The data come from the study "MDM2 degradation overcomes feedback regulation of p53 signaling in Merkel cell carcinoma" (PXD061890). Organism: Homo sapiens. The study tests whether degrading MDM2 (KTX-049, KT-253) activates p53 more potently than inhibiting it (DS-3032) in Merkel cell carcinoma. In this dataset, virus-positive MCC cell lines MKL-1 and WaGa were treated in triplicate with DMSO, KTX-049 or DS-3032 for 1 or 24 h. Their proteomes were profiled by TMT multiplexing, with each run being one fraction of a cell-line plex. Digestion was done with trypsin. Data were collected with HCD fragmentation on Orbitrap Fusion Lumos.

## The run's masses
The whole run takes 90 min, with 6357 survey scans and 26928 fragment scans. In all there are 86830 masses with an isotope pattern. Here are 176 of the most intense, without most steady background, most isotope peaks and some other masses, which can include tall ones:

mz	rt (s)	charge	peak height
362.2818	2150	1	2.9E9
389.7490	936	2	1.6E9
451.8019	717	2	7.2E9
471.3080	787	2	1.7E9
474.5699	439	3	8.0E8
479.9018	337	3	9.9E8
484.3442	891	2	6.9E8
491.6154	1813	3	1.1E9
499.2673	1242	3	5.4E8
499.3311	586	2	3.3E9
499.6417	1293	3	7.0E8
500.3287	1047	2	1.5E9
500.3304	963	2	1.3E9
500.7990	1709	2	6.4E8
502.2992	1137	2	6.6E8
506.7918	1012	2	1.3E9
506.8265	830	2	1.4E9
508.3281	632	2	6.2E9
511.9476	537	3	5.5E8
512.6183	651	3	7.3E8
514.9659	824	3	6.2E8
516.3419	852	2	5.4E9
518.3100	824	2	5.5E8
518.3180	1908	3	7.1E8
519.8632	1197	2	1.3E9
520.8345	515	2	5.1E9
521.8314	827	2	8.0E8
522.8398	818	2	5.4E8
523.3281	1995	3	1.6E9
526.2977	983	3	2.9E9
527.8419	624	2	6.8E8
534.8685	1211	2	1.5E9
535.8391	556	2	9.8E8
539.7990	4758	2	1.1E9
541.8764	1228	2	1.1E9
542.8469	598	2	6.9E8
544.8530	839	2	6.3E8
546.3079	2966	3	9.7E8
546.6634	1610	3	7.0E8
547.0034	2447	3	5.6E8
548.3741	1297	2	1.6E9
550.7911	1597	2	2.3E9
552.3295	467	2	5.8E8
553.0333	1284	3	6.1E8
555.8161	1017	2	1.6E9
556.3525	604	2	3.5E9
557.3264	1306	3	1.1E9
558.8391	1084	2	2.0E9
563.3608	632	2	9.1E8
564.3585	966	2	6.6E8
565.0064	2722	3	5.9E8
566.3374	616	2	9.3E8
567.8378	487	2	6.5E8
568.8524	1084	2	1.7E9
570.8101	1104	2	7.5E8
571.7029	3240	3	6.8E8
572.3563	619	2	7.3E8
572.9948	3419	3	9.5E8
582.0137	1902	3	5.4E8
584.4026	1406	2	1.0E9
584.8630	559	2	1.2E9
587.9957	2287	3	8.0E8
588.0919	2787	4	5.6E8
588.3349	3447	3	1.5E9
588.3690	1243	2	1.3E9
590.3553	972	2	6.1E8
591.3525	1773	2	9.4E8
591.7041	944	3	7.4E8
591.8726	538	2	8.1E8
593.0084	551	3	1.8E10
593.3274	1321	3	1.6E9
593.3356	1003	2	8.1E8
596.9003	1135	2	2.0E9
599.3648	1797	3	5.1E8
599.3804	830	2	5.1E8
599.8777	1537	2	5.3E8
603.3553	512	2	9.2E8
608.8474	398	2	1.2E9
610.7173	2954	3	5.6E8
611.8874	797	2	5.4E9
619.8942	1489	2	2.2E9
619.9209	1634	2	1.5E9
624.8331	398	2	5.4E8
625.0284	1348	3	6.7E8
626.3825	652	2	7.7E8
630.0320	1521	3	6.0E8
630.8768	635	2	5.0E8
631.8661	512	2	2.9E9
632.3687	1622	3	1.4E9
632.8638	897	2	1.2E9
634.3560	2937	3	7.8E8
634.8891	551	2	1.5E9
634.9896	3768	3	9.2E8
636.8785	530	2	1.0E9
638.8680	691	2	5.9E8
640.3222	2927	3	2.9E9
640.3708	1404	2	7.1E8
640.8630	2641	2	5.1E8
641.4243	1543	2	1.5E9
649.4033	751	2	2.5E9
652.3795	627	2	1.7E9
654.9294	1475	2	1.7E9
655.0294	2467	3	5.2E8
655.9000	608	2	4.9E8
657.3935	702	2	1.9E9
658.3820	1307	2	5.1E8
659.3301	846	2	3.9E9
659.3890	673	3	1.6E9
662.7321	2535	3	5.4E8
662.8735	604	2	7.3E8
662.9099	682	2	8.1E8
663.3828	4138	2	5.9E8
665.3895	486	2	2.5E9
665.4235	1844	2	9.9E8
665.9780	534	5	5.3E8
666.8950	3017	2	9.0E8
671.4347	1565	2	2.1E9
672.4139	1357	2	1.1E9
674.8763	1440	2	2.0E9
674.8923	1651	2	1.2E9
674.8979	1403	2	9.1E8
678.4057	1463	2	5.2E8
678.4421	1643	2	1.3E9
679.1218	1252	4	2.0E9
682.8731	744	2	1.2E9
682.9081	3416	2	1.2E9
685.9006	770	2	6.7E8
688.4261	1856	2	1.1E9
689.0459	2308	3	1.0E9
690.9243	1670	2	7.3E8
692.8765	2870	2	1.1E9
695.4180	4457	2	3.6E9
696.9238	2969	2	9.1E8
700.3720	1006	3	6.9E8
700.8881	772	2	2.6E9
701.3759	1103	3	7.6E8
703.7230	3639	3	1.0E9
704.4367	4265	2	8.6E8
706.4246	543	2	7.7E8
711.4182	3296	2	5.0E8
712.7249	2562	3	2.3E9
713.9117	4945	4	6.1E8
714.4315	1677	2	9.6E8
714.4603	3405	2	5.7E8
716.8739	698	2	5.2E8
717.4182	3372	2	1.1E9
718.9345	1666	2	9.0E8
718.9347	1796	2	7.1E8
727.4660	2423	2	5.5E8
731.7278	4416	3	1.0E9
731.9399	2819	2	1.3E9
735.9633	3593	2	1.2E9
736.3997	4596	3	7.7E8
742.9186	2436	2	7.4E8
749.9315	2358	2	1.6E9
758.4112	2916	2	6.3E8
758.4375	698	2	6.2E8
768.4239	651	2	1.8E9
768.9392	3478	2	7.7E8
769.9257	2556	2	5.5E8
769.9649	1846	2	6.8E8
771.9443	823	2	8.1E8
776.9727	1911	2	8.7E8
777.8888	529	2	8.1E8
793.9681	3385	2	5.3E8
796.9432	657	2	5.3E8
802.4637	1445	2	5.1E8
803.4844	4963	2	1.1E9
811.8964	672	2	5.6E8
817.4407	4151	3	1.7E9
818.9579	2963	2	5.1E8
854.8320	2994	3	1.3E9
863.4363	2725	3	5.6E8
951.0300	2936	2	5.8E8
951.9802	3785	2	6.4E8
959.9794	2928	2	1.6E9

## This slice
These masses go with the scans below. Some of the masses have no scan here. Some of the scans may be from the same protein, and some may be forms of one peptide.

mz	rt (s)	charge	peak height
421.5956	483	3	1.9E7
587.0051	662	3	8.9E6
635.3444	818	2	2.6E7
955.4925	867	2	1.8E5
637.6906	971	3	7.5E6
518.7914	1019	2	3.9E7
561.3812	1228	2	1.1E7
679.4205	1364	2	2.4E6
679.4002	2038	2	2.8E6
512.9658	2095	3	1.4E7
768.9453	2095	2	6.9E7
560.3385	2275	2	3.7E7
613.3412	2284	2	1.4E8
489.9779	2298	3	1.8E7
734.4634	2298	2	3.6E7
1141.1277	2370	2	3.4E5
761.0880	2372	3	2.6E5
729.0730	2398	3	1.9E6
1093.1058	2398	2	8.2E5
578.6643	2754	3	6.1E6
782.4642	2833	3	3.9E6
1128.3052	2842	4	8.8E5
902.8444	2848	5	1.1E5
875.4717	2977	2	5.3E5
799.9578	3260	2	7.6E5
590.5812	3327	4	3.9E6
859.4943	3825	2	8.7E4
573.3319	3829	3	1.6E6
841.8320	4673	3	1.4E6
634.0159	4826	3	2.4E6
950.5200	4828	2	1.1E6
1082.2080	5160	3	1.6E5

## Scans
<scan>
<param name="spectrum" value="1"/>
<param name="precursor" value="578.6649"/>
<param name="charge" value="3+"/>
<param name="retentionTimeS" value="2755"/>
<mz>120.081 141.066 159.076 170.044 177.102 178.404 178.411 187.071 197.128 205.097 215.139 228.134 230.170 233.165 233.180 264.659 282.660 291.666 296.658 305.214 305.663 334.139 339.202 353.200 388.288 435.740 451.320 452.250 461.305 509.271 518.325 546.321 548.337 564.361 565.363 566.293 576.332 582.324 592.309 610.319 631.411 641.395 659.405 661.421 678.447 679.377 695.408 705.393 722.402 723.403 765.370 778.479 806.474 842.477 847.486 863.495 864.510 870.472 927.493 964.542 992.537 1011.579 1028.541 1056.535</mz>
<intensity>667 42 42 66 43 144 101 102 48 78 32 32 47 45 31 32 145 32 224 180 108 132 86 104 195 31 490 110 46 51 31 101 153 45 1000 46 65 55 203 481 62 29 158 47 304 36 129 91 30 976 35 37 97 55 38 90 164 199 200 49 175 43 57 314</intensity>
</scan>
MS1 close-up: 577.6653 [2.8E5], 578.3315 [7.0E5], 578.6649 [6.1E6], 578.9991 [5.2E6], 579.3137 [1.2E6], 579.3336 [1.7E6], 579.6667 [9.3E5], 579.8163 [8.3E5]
Peak labels: 565.36 y2, 723.40 b4, 120.08 immonium F, 451.32 y1, 610.32 b3, 1056.54 b7, 678.45 y3, 592.31 b3-H2O, 927.49 b6, 870.47 b5, 305.21 cleaved tag, 992.54 b7-CH4SO, 864.51 y5, 659.41 b4-CH4SO, 548.34 y2-NH3, 334.14 internal-FGE, 695.41 a4, 452.25 b1, 187.07 internal-GE, 546.32 b3-CH4SO, 806.47 b5-CH4SO, 705.39 b4-H2O, 863.50 b6-CH4SO, 205.10 internal-FG, 1028.54 a7, 842.48 a5, 582.32 a3, 509.27 b2, 197.13 internal-TL-H2O, 661.42 y3-NH3, 1011.58 y6, 177.10 internal-FG-CO, 159.08 internal-GT, 141.07 internal-GT-H2O, 847.49 y5-NH3, 228.13 internal-LN, 215.14 internal-TL
Best hit: (tmtpro)-M(ox)GTLFGELNK(tmtpro)
Confidence in the match: 99%

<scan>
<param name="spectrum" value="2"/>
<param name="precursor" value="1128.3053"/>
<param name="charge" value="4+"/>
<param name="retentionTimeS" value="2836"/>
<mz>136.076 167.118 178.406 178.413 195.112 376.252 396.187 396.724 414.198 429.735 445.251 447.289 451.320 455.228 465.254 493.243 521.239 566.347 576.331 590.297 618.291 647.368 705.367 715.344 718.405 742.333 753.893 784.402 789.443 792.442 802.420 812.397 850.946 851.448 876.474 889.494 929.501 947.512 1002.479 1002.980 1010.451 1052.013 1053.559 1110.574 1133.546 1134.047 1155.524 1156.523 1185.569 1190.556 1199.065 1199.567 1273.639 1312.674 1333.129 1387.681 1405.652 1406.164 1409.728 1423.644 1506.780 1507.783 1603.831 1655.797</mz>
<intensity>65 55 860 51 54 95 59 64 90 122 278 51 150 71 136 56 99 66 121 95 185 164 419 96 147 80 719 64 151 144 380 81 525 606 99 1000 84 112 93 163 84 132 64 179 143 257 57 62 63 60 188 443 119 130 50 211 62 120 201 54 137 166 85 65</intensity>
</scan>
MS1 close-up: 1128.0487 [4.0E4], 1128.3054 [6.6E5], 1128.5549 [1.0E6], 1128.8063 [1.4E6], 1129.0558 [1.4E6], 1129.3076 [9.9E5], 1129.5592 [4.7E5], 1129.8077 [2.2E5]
Peak labels: 889.49 y5, 753.89 y10(2+), 851.45 y12(2+) 13C, 850.95 y12(2+), 1199.57 b20(2+) 13C, 705.37 y9(2+), 802.42 y11(2+), 445.25 y5(2+), 1134.05 b19(2+) 13C, 1387.68 b11, 1409.73 y9, 1199.07 b20(2+), 618.29 internal-PPPYY, 1110.57 b9, 1507.78 y10 13C, 647.37 b4, 1002.98 b17(2+) 13C, 789.44 b6, 451.32 y1, 718.41 b5, 792.44 y4, 1133.55 b19(2+), 1506.78 y10, 1052.01 b18(2+), 1312.67 y8, 576.33 b3, 1406.16 b24(2+) 13C, 1273.64 b10, 947.51 b8, 876.47 b7, 521.24 internal-PPYY, 715.34 internal-PPPPYY, 376.25 b1, 1002.48 b17(2+), 414.20 internal-PTSQ, 1603.83 y11, 929.50 b8-H2O, 742.33 internal-PHNVYM, 455.23 internal-PPPY, 566.35 y2, 1655.80 b14, 136.08 immonium Y, 396.72 y4(2+), 1405.65 b24(2+), 1190.56 b20-NH3(2+), 167.12 internal-PP-CO, 195.11 internal-PP, 447.29 b2, 1333.13 b23-NH3(2+)
Best hit: (tmtpro)-AAEAAASAYYNPGNPHNVYMPTSQPPPPPYYPPEDK(tmtpro)
Confidence in the match: 99%

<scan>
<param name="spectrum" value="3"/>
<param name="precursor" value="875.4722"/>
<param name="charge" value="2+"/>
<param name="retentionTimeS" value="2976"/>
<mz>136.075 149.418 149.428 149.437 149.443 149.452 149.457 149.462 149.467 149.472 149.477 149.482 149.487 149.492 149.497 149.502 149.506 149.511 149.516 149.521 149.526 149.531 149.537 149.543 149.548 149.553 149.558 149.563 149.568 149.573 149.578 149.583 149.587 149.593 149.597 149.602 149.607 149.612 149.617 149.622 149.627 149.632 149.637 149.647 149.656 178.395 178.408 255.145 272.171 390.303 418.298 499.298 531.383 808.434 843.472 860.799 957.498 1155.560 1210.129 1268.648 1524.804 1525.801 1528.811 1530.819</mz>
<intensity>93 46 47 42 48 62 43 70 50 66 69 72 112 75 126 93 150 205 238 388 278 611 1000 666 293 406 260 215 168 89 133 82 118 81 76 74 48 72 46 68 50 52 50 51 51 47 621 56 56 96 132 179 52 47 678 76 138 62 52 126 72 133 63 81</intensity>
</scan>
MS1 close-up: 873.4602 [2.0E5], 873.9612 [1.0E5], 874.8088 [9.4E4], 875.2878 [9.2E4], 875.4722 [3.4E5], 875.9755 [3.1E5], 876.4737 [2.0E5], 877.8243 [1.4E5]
Peak labels: 843.47 parent-CH4SO(2+), 499.30 y4, 957.50 y8, 418.30 b1, 1268.65 y11-CH4SO, 390.30 a1, 1155.56 y10-CH4SO, 272.17 y2, 255.15 y2-NH3, 531.38 b2
Best hit: (tmtpro)-ILM(ox)DTLEDNIPR
Confidence in the match: 70%

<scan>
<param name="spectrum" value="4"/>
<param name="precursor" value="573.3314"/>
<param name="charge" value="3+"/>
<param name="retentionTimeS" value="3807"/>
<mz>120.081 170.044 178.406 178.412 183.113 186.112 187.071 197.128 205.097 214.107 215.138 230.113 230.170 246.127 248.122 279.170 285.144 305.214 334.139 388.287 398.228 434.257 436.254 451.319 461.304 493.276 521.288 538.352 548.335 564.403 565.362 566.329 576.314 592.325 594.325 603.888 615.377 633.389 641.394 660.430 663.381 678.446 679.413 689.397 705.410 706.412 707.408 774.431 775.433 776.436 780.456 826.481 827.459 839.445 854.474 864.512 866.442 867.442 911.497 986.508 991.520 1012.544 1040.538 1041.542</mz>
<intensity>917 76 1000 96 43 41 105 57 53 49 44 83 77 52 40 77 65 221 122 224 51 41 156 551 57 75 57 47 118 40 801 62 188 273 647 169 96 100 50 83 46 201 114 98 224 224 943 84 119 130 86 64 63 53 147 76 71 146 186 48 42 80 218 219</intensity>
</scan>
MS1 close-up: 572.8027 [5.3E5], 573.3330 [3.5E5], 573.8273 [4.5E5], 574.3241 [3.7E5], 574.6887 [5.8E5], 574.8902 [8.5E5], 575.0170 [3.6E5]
Relative to scan 1, this peptide measures about 16.00 Da lighter. The peaks in common include scan 1's y1, y2, y3 and y5. Moved by the same mass: that scan's b1 to 436.25, b2 to 493.28, b3 to 594.33, b4 to 707.41, b5 to 854.47.
Peak labels: 707.41 b4, 120.08 immonium F, 565.36 y2, 594.33 b3, 451.32 y1, 305.21 cleaved tag, 1041.54 b7 13C, 1040.54 b7, 678.45 y3, 576.31 b3-H2O, 911.50 b6, 436.25 b1, 854.47 b5, 334.14 internal-FGE, 548.34 y2-NH3, 679.41 a4, 187.07 internal-GE, 689.40 b4-H2O, 1012.54 a7, 864.51 y5, 493.28 b2, 826.48 a5, 566.33 a3, 197.13 internal-TL-H2O, 205.10 internal-FG, 215.14 internal-TL
Best hit: (tmtpro)-MGTLFGELNK(tmtpro)
Confidence in the match: 99%

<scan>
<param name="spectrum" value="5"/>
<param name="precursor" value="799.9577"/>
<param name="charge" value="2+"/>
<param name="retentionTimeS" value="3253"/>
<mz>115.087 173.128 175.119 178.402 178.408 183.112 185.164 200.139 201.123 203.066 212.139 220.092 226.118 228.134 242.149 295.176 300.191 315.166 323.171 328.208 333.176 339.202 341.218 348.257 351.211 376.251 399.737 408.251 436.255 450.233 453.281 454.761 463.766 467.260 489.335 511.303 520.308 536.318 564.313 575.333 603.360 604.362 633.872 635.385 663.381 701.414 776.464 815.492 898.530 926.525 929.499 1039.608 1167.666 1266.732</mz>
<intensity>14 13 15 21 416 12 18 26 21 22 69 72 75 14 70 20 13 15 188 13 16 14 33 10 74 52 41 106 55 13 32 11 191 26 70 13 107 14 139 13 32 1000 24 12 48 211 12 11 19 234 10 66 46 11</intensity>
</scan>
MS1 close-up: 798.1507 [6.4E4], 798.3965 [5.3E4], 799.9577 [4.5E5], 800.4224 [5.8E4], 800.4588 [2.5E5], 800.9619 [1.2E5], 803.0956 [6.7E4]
Peak labels: 604.36 b3, 926.53 b6, 701.41 b4, 323.17 internal-PPQ, 564.31 internal-PPQLQ, 226.12 internal-PQ, 220.09 y2, 489.34 b2, 242.15 internal-QL, 1039.61 b7, 436.26 internal-PPQL, 376.25 b1, 663.38 internal-PPQLQV, 1167.67 b8, 341.22 internal-LQV, 200.14 internal-QV-CO, 467.26 internal-PQLQ, 203.07 y2-NH3, 201.12 internal-IS, 898.53 a6, 333.18 y3, 315.17 y3-H2O, 228.13 internal-QV, 339.20 internal-PQL, 173.13 internal-IS-CO, 300.19 internal-VIS, 183.11 internal-IS-H2O, 1266.73 b9, 348.26 a1
Best hit: (tmtpro)-ALDPPQLQVISN
Confidence in the match: 99%

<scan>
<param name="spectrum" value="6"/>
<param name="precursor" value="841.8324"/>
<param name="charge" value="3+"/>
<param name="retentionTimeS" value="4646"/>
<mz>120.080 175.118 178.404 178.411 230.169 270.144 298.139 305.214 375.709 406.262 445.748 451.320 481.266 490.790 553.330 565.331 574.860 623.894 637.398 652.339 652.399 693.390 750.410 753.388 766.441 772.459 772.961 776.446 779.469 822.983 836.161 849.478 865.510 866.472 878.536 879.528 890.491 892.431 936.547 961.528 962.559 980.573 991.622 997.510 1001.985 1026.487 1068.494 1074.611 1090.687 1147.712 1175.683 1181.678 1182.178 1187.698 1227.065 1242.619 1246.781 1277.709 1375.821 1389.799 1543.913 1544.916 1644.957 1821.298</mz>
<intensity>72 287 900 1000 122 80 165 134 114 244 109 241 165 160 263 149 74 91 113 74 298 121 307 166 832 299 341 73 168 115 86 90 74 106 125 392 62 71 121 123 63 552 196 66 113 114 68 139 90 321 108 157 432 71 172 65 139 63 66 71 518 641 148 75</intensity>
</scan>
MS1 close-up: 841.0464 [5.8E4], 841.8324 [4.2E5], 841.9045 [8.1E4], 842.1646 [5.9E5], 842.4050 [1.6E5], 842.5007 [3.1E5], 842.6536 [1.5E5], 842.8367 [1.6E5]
Peak labels: 766.44 b4, 1544.92 y12 13C, 980.57 b6, 1543.91 y12, 879.53 b5, 772.96 y12(2+) 13C, 1147.71 y8, 772.46 y12(2+), 652.40 b3, 175.12 y1, 553.33 b2, 406.26 b1, 991.62 y6, 779.47 y4, 298.14 internal-PAE, 1644.96 y13, 1246.78 y9, 305.21 cleaved tag, 878.54 y5, 936.55 y15(2+), 822.98 y13(2+), 623.89 y9(2+), 1090.69 y7, 836.16 parent-NH3(3+), 270.14 internal-TPA, 120.08 immonium F, 1375.82 y10, 962.56 b6-H2O, 1277.71 b9
Best hit: (tmtpro)-TFVNITPAEVGVLVGK(tmtpro)DR
Confidence in the match: 99%

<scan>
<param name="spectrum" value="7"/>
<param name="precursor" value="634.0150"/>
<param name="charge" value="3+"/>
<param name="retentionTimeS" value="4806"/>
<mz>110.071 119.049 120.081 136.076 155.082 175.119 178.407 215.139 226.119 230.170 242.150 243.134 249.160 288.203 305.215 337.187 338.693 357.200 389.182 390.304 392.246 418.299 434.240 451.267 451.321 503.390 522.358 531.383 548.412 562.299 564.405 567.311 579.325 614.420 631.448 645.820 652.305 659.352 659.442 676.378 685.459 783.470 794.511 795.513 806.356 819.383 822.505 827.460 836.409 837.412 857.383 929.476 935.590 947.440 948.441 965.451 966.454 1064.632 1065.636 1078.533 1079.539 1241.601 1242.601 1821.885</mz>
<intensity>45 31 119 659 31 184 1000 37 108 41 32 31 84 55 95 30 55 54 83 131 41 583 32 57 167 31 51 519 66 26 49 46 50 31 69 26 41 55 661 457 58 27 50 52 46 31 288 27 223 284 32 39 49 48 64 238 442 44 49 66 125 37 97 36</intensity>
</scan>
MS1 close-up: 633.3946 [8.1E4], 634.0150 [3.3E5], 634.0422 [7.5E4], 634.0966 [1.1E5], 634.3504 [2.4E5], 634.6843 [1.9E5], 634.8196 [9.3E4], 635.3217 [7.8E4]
Peak labels: 659.44 b3, 136.08 immonium Y, 418.30 b1, 531.38 b2, 676.38 y5, 822.51 b4, 965.45 y7, 836.41 y6, 175.12 y1, 390.30 a1, 226.12 internal-PQ, 305.22 cleaved tag, 389.18 internal-PQY, 631.45 a3, 1078.53 y8, 451.27 y3, 338.69 y5(2+), 288.20 y2, 659.35 y5-NH3, 579.33 y4, 794.51 a4, 935.59 b5, 1065.64 b6 13C, 947.44 y7-H2O, 1064.63 b6, 1241.60 y9, 215.14 internal-LE-CO, 242.15 internal-LQ, 434.24 y3-NH3, 243.13 internal-LE, 503.39 a2, 819.38 y6-NH3, 562.30 y4-NH3
Best hit: (tmtpro)-ILQYLEC(cam)PQYLR
Confidence in the match: 99%

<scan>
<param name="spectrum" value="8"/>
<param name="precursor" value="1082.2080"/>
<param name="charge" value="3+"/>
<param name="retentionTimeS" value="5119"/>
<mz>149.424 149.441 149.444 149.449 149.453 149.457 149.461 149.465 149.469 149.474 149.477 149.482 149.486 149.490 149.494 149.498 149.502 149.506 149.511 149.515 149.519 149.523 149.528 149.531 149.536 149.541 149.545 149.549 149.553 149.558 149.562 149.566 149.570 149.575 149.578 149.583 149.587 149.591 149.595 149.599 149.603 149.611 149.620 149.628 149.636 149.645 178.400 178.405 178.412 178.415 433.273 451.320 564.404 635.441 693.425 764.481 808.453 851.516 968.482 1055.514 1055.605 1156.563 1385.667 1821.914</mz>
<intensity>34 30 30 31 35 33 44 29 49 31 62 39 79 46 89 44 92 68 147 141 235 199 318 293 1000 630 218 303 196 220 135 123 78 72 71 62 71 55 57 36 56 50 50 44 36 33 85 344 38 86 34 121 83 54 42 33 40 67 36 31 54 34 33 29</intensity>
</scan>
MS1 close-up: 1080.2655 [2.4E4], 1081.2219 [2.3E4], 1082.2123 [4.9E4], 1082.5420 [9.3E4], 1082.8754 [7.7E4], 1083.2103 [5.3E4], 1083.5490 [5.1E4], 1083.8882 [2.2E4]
Peak labels: 451.32 y1, 564.40 y2, 851.52 y5, 635.44 y3, 1055.61 y7, 693.43 b3, 808.45 b4, 968.48 b5, 1156.56 b7, 433.27 b1, 1385.67 b9, 764.48 y4, 1055.51 b6
Best hit: (tmtpro)-QFLDC(cam)STTQSDLSLC(cam)EGFSEALK(tmtpro)
Confidence in the match: 90%

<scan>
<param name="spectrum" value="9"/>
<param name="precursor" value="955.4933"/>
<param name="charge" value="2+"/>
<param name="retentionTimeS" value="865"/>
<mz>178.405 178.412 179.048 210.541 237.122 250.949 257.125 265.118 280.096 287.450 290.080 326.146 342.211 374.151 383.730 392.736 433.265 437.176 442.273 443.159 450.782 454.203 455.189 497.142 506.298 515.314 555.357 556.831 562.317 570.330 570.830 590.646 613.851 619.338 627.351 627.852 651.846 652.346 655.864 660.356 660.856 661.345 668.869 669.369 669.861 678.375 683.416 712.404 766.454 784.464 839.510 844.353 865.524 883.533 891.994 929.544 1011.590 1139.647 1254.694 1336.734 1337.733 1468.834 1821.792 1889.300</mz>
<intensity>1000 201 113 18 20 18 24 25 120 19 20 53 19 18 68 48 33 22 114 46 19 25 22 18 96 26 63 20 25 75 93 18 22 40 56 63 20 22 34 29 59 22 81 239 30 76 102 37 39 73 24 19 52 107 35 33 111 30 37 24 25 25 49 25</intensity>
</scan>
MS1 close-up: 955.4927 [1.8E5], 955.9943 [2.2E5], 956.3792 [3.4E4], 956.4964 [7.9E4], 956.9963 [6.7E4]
Peak labels: 280.10 y2, 442.27 b1, 179.05 y1, 1011.59 b6, 883.53 b5, 683.42 b3, 506.30 b6(2+), 570.83 b7(2+) 13C, 668.87 b9-H2O(2+), 570.33 b7(2+), 784.46 b4, 555.36 b2, 627.85 b8(2+) 13C, 627.35 b8(2+), 865.52 b5-H2O, 443.16 y3, 766.45 b4-H2O, 1139.65 b7, 1337.73 b9-H2O 13C, 1336.73 b9-H2O
Best hit: (tmtpro)-HLQTVQQNTIYTC(cam)
Confidence in the match: 99%

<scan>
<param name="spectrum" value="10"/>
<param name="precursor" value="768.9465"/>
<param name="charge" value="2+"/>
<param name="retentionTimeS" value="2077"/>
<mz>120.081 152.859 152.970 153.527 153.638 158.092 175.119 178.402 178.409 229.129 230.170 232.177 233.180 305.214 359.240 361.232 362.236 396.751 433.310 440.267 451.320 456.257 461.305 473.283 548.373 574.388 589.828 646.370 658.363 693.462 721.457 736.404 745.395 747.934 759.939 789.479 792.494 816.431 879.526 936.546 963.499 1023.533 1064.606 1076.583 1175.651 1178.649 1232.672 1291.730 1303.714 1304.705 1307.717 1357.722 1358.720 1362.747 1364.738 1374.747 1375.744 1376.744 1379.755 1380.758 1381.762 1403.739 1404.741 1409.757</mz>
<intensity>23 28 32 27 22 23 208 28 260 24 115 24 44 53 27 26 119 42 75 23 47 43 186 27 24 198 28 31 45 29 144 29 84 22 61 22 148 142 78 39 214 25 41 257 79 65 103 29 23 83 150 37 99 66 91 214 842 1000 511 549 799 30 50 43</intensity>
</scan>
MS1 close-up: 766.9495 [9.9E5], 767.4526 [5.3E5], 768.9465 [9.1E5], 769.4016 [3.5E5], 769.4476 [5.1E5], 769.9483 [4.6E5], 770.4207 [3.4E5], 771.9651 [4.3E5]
Peak labels: 1076.58 y10, 963.50 y9, 175.12 y1, 574.39 b3, 461.31 b2, 792.49 b5, 721.46 b4, 816.43 y8, 362.24 b1, 745.40 y7, 1175.65 y11, 879.53 b6, 433.31 a2, 1178.65 b9, 759.94 parent-H2O(2+), 305.21 cleaved tag, 658.36 y6, 456.26 y4-NH3, 1064.61 b8, 936.55 b7, 1291.73 b10, 693.46 a4, 359.24 y3, 473.28 y4, 229.13 y2-NH3, 120.08 immonium F, 158.09 y1-NH3
Best hit: (tmtpro)-GVLFASGQNLAR
Confidence in the match: 99%

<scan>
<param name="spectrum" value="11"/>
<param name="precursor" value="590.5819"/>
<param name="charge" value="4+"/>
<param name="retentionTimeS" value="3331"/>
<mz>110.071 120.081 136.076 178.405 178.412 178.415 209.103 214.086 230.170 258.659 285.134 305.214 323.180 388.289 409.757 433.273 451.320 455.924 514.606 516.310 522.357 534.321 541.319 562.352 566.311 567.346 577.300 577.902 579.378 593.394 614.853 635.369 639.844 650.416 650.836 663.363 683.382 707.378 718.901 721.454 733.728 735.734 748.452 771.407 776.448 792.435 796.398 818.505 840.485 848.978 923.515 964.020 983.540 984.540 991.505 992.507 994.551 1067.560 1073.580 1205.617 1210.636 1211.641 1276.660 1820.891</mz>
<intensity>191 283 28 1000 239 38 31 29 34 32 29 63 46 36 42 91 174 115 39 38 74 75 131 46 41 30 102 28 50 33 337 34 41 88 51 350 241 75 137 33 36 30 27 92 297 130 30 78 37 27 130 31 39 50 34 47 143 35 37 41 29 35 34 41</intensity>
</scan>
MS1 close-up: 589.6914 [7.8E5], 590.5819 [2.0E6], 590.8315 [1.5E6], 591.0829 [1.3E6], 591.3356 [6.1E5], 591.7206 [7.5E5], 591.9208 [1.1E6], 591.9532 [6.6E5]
Peak labels: -
Best hit: unknown

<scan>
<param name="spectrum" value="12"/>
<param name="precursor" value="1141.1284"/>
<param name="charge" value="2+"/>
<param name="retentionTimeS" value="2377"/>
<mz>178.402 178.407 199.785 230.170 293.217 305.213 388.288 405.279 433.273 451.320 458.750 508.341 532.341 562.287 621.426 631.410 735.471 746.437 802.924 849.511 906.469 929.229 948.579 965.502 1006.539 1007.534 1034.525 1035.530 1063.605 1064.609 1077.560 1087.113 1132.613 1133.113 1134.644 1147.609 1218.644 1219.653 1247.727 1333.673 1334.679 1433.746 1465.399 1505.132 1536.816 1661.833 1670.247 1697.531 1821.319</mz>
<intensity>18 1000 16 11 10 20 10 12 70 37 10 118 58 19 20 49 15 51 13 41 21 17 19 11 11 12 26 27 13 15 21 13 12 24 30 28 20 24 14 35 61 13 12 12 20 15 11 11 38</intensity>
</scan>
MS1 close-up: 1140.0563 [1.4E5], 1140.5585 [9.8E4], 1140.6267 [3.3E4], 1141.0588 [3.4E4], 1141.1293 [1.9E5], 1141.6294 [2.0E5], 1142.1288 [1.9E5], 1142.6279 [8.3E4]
Peak labels: 508.34 y2, 433.27 b1, 532.34 b2, 746.44 b4, 631.41 b3, 849.51 y5, 451.32 y1, 1333.67 b9, 1134.64 y8, 1147.61 b7, 1035.53 b6 13C, 1034.53 b6, 1219.65 b8 13C, 1133.11 parent-NH3(2+) 13C, 906.47 b5, 305.21 cleaved tag, 1218.64 b8, 621.43 y3, 948.58 y6, 1064.61 y7 13C, 735.47 y4, 1247.73 y9, 1063.61 y7, 405.28 a1, 1132.61 parent-NH3(2+)
Best hit: (tmtpro)-QVVDC(cam)QLADVNNIGK(tmtpro)
Confidence in the match: 99%

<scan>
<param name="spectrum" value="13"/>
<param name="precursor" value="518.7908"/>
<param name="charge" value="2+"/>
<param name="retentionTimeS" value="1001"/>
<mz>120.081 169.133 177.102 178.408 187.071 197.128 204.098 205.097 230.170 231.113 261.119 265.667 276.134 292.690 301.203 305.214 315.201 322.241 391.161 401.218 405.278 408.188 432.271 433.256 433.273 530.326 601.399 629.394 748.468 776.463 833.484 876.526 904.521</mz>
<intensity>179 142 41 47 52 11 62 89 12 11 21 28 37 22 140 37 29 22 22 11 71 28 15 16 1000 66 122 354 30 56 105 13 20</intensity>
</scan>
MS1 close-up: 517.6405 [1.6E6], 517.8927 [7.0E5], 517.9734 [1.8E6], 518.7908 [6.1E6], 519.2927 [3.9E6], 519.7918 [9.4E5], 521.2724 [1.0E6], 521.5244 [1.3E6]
Peak labels: 433.27 b1, 629.39 b3, 120.08 immonium F, 169.13 internal-PV-CO, 601.40 a3, 833.48 b5, 205.10 internal-FG, 405.28 a1, 530.33 b2, 204.10 y2, 776.46 b4, 187.07 y2-NH3, 177.10 internal-FG-CO, 305.21 cleaved tag, 276.13 internal-FGA, 748.47 a4, 408.19 y4, 391.16 y4-NH3, 261.12 y3, 904.52 b6, 876.53 a6, 197.13 internal-PV, 401.22 internal-PVFG
Best hit: (tmtpro)-QPVFGAN
Confidence in the match: 99%

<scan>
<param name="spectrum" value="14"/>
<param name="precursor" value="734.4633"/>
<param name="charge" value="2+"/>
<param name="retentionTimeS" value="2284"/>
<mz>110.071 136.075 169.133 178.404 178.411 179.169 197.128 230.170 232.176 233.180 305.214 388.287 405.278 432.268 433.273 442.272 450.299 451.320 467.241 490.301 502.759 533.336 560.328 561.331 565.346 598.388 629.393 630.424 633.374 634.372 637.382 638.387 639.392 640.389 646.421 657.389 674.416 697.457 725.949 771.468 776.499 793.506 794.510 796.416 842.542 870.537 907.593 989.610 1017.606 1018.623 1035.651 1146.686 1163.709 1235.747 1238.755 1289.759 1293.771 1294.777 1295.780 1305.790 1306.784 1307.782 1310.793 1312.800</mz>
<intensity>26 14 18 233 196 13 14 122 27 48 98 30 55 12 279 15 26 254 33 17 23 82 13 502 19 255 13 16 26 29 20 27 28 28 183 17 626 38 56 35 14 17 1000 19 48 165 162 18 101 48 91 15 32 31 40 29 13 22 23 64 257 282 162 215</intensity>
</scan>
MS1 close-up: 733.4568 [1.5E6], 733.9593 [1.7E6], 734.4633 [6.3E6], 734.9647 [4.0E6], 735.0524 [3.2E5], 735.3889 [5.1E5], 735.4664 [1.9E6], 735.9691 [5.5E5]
Peak labels: 794.51 y4, 674.42 b3, 561.33 b2, 433.27 b1, 598.39 y2, 451.32 y1, 646.42 a3, 870.54 b5, 907.59 y5, 1017.61 b6, 305.21 cleaved tag, 1035.65 y6, 533.34 a2, 725.95 parent-NH3(2+), 405.28 a1, 1018.62 y6-NH3, 842.54 a5, 697.46 y3, 771.47 b4, 989.61 a6, 169.13 internal-PV-CO, 657.39 b3-NH3, 197.13 internal-PV, 776.50 y4-H2O
Best hit: (tmtpro)-QQLPVFK(tmtpro)
Confidence in the match: 95%
Also possible: (tmtpro)-QQIPVFK(tmtpro) [5%]
Leucine and isoleucine cannot be told apart here.

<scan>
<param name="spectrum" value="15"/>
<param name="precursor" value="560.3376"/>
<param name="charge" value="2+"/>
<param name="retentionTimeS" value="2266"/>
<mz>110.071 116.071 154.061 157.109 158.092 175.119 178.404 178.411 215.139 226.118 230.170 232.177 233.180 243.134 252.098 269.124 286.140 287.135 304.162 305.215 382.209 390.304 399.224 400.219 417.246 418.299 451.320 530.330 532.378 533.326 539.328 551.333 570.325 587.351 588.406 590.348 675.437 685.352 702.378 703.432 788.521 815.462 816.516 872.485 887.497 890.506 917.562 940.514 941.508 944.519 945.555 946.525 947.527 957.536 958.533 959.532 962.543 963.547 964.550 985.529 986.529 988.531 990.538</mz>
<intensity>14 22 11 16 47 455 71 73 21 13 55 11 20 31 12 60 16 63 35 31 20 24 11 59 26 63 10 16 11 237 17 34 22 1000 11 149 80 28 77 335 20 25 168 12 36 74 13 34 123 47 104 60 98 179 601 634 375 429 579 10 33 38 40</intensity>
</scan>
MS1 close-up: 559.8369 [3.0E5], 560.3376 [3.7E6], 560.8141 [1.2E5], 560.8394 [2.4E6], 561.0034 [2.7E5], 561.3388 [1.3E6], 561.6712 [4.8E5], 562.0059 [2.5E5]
Peak labels: 587.35 y5, 175.12 y1, 703.43 b4, 533.33 b2, 816.52 b5, 590.35 b3, 945.56 b6, 675.44 a4, 702.38 y6, 287.14 y2-NH3, 418.30 b1, 400.22 y3-NH3, 158.09 y1-NH3, 304.16 y2, 551.33 parent-H2O(2+), 243.13 internal-LE, 305.22 cleaved tag, 685.35 y6-NH3, 417.25 y3, 390.30 a1, 570.33 y5-NH3, 215.14 internal-LE-CO, 788.52 a5, 286.14 internal-DGI, 157.11 y1-H2O, 530.33 y4, 917.56 a6, 399.22 internal-DGIL
Best hit: (tmtpro)-IDGILER
Confidence in the match: 70%
Also possible: (tmtpro)-LDGLLER [30%]
Leucine and isoleucine cannot be told apart here.

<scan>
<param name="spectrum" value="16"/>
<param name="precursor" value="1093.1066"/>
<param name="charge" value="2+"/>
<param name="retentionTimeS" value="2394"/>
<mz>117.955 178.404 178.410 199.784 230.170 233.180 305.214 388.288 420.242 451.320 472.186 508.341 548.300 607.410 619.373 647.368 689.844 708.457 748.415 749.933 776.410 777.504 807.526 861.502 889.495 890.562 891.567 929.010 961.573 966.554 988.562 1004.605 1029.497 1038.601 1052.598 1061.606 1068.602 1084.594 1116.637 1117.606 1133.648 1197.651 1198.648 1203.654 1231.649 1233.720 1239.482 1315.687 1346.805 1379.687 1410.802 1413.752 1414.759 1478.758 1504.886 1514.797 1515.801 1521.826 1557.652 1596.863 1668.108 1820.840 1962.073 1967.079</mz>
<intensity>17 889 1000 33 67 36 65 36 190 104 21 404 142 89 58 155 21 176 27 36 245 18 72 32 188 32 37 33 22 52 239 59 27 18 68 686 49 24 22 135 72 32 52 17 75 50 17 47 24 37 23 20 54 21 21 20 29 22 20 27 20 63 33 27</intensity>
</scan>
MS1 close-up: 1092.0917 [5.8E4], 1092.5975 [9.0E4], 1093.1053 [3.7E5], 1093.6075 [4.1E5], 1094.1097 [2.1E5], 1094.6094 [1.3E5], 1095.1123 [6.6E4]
Peak labels: 508.34 y2, 776.41 b4, 988.56 b6, 420.24 b1, 889.50 b5, 708.46 y4, 647.37 b3, 548.30 b2, 1117.61 b7, 451.32 y1, 607.41 y3, 1231.65 b8, 807.53 y5, 1133.65 y8-CH4SO, 305.21 cleaved tag, 1004.61 y7-CH4SO, 619.37 a3, 1068.60 y7, 890.56 y6-CH4SO, 1197.65 y8, 861.50 a5, 1515.80 b11-CH4SO 13C, 748.42 a4, 1084.59 parent-NH3(2+), 1521.83 y11-NH3, 1413.75 b10-CH4SO, 1514.80 b11-CH4SO, 1203.65 a8
Best hit: (tmtpro)-DQVELVENM(ox)VTVGK(tmtpro)
Confidence in the match: 99%

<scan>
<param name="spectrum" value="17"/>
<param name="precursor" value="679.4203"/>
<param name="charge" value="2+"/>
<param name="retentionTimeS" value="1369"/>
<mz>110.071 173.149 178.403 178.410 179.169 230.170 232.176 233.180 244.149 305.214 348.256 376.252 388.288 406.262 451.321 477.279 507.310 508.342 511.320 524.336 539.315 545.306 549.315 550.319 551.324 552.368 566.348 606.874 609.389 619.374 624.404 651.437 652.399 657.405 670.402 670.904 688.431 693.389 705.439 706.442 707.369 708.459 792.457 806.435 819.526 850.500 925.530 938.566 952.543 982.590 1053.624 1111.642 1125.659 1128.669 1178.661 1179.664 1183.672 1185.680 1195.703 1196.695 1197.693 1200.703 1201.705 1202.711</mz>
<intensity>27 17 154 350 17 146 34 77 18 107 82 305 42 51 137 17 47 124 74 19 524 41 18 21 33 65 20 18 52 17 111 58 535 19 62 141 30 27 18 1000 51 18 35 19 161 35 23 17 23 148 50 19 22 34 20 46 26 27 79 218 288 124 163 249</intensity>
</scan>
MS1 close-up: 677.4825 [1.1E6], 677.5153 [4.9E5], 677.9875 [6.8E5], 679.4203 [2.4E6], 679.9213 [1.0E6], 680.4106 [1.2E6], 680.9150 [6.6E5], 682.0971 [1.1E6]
Peak labels: 706.44 y4, 652.40 b3, 539.32 b2, 376.25 b1, 819.53 y5, 982.59 y6, 670.90 parent-NH3(2+), 451.32 y1, 508.34 y2, 624.40 a3, 305.21 cleaved tag, 348.26 a1, 511.32 a2, 609.39 y3, 850.50 b5, 688.43 y4-H2O
Best hit: (tmtpro)-AYLPTGK(tmtpro)
Confidence in the match: 99%

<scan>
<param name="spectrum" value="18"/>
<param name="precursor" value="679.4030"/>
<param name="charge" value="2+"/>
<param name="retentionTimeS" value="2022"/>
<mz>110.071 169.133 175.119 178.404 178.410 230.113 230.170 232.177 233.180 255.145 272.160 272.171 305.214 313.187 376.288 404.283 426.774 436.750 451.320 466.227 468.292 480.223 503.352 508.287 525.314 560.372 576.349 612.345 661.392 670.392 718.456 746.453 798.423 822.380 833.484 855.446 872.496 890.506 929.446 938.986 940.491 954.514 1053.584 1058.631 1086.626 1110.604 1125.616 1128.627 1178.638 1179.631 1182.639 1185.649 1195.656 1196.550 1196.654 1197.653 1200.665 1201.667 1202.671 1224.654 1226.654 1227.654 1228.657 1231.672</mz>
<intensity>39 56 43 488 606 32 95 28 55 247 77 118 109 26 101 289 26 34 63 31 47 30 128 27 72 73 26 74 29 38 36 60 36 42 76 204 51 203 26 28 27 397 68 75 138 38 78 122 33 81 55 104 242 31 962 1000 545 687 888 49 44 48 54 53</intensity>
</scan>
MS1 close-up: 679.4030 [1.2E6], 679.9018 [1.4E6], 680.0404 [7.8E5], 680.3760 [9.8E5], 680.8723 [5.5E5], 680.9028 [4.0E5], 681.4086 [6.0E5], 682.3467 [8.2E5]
Peak labels: 954.51 y9, 404.28 b1, 255.15 y2-NH3, 855.45 y8, 890.51 b6, 1086.63 b8, 503.35 b2, 272.17 y2, 305.21 cleaved tag, 376.29 a1, 833.48 b5, 1058.63 a8, 612.35 y6, 560.37 b3, 525.31 y5, 746.45 b4, 872.50 b6-H2O, 468.29 y4, 175.12 y1, 670.39 parent-H2O(2+), 798.42 y7, 718.46 a4, 508.29 y5-NH3
Best hit: (tmtpro)-VVGWSGPVPR
Confidence in the match: 99%

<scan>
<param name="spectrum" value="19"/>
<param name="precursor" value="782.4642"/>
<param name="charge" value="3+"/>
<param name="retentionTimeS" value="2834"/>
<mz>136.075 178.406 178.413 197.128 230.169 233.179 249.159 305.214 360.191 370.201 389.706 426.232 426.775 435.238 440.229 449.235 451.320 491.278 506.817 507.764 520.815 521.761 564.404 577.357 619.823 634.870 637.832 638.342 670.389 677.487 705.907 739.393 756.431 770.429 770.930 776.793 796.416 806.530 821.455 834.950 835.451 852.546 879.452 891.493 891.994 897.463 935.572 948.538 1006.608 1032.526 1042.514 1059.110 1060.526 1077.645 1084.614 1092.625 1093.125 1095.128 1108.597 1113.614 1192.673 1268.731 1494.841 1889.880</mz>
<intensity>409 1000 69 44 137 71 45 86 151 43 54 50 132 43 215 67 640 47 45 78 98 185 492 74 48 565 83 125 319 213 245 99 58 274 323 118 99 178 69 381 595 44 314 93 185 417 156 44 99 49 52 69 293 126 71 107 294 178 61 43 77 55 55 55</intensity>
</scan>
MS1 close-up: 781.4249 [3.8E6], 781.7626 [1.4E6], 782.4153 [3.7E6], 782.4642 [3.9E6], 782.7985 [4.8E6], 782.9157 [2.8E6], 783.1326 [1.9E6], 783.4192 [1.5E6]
Peak labels: 451.32 y1, 835.45 b10(2+) 13C, 634.87 b6(2+), 564.40 y2, 834.95 b10(2+), 770.93 b9(2+) 13C, 670.39 b7(2+), 770.43 b9(2+), 705.91 b8(2+), 677.49 y3, 891.99 b11(2+) 13C, 806.53 y4, 935.57 y5, 426.78 b2(2+), 1077.65 y7, 776.79 parent-NH3(3+), 796.42 y12-NH3(2+), 1006.61 y6, 520.82 b4(2+), 891.49 b11(2+), 305.21 cleaved tag, 1192.67 y8, 577.36 b5(2+), 1268.73 b6, 852.55 b2
Best hit: (tmtpro)-K(tmtpro)DSTLDAAEEIIK(tmtpro)
Confidence in the match: 99%

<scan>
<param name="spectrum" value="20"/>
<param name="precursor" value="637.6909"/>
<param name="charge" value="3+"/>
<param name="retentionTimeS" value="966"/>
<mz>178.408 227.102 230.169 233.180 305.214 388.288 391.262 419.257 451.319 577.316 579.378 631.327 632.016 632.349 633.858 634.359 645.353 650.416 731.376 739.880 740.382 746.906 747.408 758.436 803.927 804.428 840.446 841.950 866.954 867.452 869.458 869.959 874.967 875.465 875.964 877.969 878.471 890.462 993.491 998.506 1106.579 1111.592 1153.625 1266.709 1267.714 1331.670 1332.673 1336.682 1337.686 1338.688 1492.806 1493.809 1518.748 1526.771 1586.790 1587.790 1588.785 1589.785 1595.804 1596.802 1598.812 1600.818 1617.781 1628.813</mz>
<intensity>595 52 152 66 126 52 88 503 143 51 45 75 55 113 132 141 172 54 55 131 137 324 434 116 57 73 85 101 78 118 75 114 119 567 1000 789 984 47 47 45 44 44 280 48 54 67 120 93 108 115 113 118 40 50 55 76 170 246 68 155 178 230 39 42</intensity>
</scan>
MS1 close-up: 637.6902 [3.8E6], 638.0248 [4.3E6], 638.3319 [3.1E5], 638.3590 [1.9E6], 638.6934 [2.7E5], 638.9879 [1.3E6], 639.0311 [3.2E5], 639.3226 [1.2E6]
Peak labels: -
Best hit: unassigned

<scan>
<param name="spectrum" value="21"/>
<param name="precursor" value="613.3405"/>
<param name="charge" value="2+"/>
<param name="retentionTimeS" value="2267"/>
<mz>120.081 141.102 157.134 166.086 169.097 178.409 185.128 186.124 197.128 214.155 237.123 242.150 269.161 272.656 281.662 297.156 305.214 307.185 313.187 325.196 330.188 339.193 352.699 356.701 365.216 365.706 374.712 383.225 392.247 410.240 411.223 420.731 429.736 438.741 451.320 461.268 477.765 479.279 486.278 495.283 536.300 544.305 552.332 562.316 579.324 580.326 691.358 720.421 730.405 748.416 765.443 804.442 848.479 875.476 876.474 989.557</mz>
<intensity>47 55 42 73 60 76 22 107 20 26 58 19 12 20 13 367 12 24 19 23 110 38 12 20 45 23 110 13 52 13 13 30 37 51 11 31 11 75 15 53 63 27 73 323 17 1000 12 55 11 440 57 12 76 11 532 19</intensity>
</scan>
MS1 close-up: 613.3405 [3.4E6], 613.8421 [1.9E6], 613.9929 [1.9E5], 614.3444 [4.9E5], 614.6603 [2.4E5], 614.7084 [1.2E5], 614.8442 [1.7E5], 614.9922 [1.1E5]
Peak labels: 580.33 b3, 876.47 b6, 748.42 b5, 297.16 internal-PAQ, 562.32 b3-H2O, 848.48 a6, 479.28 b2, 552.33 a3, 166.09 y1, 169.10 internal-PA, 237.12 y2, 141.10 internal-PA-CO, 720.42 a5, 392.25 b1, 120.08 immonium F, 157.13 internal-LA-CO, 461.27 b2-H2O, 214.16 internal-QL-CO, 185.13 internal-LA, 313.19 internal-AQL, 242.15 internal-QL, 989.56 b7, 410.24 internal-PAQL, 305.21 cleaved tag, 730.41 b5-H2O
Best hit: (tmtpro)-SSTPAQLAF
Confidence in the match: 99%

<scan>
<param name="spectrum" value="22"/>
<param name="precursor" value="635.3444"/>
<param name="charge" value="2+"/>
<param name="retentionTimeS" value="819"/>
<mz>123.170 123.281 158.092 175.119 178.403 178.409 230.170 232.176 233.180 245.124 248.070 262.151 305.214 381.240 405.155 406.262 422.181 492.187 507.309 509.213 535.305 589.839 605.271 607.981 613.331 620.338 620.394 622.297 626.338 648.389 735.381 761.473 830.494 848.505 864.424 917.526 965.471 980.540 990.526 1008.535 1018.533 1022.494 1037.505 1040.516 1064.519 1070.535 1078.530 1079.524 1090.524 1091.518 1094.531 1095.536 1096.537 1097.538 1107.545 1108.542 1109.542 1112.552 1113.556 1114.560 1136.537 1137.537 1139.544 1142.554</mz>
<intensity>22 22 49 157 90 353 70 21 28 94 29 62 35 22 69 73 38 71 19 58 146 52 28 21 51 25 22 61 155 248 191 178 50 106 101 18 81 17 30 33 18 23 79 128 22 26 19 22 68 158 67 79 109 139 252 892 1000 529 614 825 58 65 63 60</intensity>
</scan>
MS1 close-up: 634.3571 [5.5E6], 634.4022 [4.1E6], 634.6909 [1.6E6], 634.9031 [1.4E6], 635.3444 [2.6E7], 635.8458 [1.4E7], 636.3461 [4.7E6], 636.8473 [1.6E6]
Peak labels: 648.39 b3, 735.38 y6, 761.47 b4, 175.12 y1, 626.34 parent-H2O(2+), 535.31 b2, 848.51 b5, 864.42 y7, 245.12 y2-NH3, 406.26 b1, 492.19 y4-NH3, 405.16 y3-NH3, 262.15 y2, 622.30 y5, 509.21 y4, 830.49 b5-H2O, 158.09 y1-NH3, 422.18 y3, 305.21 cleaved tag, 1008.54 b6, 990.53 b6-H2O, 605.27 y5-NH3, 620.39 a3, 507.31 a2, 980.54 a6
Best hit: (tmtpro)-TELLSC(cam)SR
Confidence in the match: 99%

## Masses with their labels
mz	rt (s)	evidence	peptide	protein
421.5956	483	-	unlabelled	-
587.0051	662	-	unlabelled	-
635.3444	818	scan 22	(tmtpro)-TELLSC(cam)SR	ATG16L1
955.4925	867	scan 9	(tmtpro)-HLQTVQQNTIYTC(cam)	KYAT3
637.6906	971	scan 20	unlabelled	-
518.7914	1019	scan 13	(tmtpro)-QPVFGAN	WBP2
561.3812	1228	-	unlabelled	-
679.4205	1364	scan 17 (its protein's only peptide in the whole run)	(tmtpro)-AYLPTGK(tmtpro)	ATG3 (rests on one peptide)
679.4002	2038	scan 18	(tmtpro)-VVGWSGPVPR	HCFC1
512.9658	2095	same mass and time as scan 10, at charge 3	(tmtpro)-GVLFASGQNLAR	LAP3
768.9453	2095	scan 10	(tmtpro)-GVLFASGQNLAR	LAP3
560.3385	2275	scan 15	(tmtpro)-IDGILER (I or L uncertain)	SMARCA5 (or a close relative)
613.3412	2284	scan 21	(tmtpro)-SSTPAQLAF	HCFC1
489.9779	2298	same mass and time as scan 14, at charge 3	(tmtpro)-QQLPVFK(tmtpro)	DHX29 (or a close relative)
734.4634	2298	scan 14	(tmtpro)-QQLPVFK(tmtpro)	DHX29 (or a close relative)
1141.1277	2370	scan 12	(tmtpro)-QVVDC(cam)QLADVNNIGK(tmtpro)	LAP3
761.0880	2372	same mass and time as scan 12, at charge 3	(tmtpro)-QVVDC(cam)QLADVNNIGK(tmtpro)	LAP3
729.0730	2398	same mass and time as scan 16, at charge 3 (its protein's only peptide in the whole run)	(tmtpro)-DQVELVENM(ox)VTVGK(tmtpro)	HINT3 (rests on one peptide)
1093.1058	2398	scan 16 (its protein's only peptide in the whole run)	(tmtpro)-DQVELVENM(ox)VTVGK(tmtpro)	HINT3 (rests on one peptide)
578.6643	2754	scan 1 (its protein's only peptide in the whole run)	(tmtpro)-M(ox)GTLFGELNK(tmtpro)	FAM241A (rests on one peptide)
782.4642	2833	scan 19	(tmtpro)-K(tmtpro)DSTLDAAEEIIK(tmtpro)	KYAT3
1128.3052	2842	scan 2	(tmtpro)-AAEAAASAYYNPGNPHNVYMPTSQPPPPPYYPPEDK(tmtpro)	WBP2
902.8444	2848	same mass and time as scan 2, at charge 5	(tmtpro)-AAEAAASAYYNPGNPHNVYMPTSQPPPPPYYPPEDK(tmtpro)	WBP2
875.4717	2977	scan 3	(tmtpro)-ILM(ox)DTLEDNIPR (uncertain)	HCFC1, if the peptide is right
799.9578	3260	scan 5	(tmtpro)-ALDPPQLQVISN	DHX29
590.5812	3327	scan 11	unlabelled	-
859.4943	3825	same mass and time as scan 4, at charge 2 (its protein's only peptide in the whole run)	(tmtpro)-MGTLFGELNK(tmtpro)	FAM241A (rests on one peptide)
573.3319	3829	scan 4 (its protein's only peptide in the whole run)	(tmtpro)-MGTLFGELNK(tmtpro)	FAM241A (rests on one peptide)
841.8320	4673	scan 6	(tmtpro)-TFVNITPAEVGVLVGK(tmtpro)DR	PFN1
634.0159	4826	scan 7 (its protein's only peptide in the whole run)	(tmtpro)-ILQYLEC(cam)PQYLR	SPOUT1 (rests on one peptide)
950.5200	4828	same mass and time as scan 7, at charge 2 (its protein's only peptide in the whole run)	(tmtpro)-ILQYLEC(cam)PQYLR	SPOUT1 (rests on one peptide)
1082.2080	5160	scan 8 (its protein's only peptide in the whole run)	(tmtpro)-QFLDC(cam)STTQSDLSLC(cam)EGFSEALK(tmtpro)	CHCHD10 (rests on one peptide)

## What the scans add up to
- Scans 2 and 13: 2 peptides of WW domain-binding protein 2 (WBP2, Q969T9). These scans cover residues 84-90 and 223-258 of its 261 residues.
- Scans 5 and 14: 2 peptides of ATP-dependent RNA helicase DHX29 (DHX29, Q7Z478). These scans cover residues 570-576 and 1037-1048 of its 1369 residues. 1 of the peptides could also come from a close relative.
- Scans 9 and 19: 2 peptides of Kynurenine--oxoglutarate transaminase 3 (KYAT3, Q6YP21). These scans cover residues 301-313 and 435-447 of its 454 residues.
- Scans 10 and 12: 2 peptides of Cytosol aminopeptidase (LAP3, P28838). These scans cover residues 189-200 and 441-455 of its 519 residues.
- Scans 18 and 21: 2 peptides of Host cell factor 1 (HCFC1, P51610). These scans cover residues 22-31 and 1940-1948 of its 2035 residues. Scan 3 may belong here too.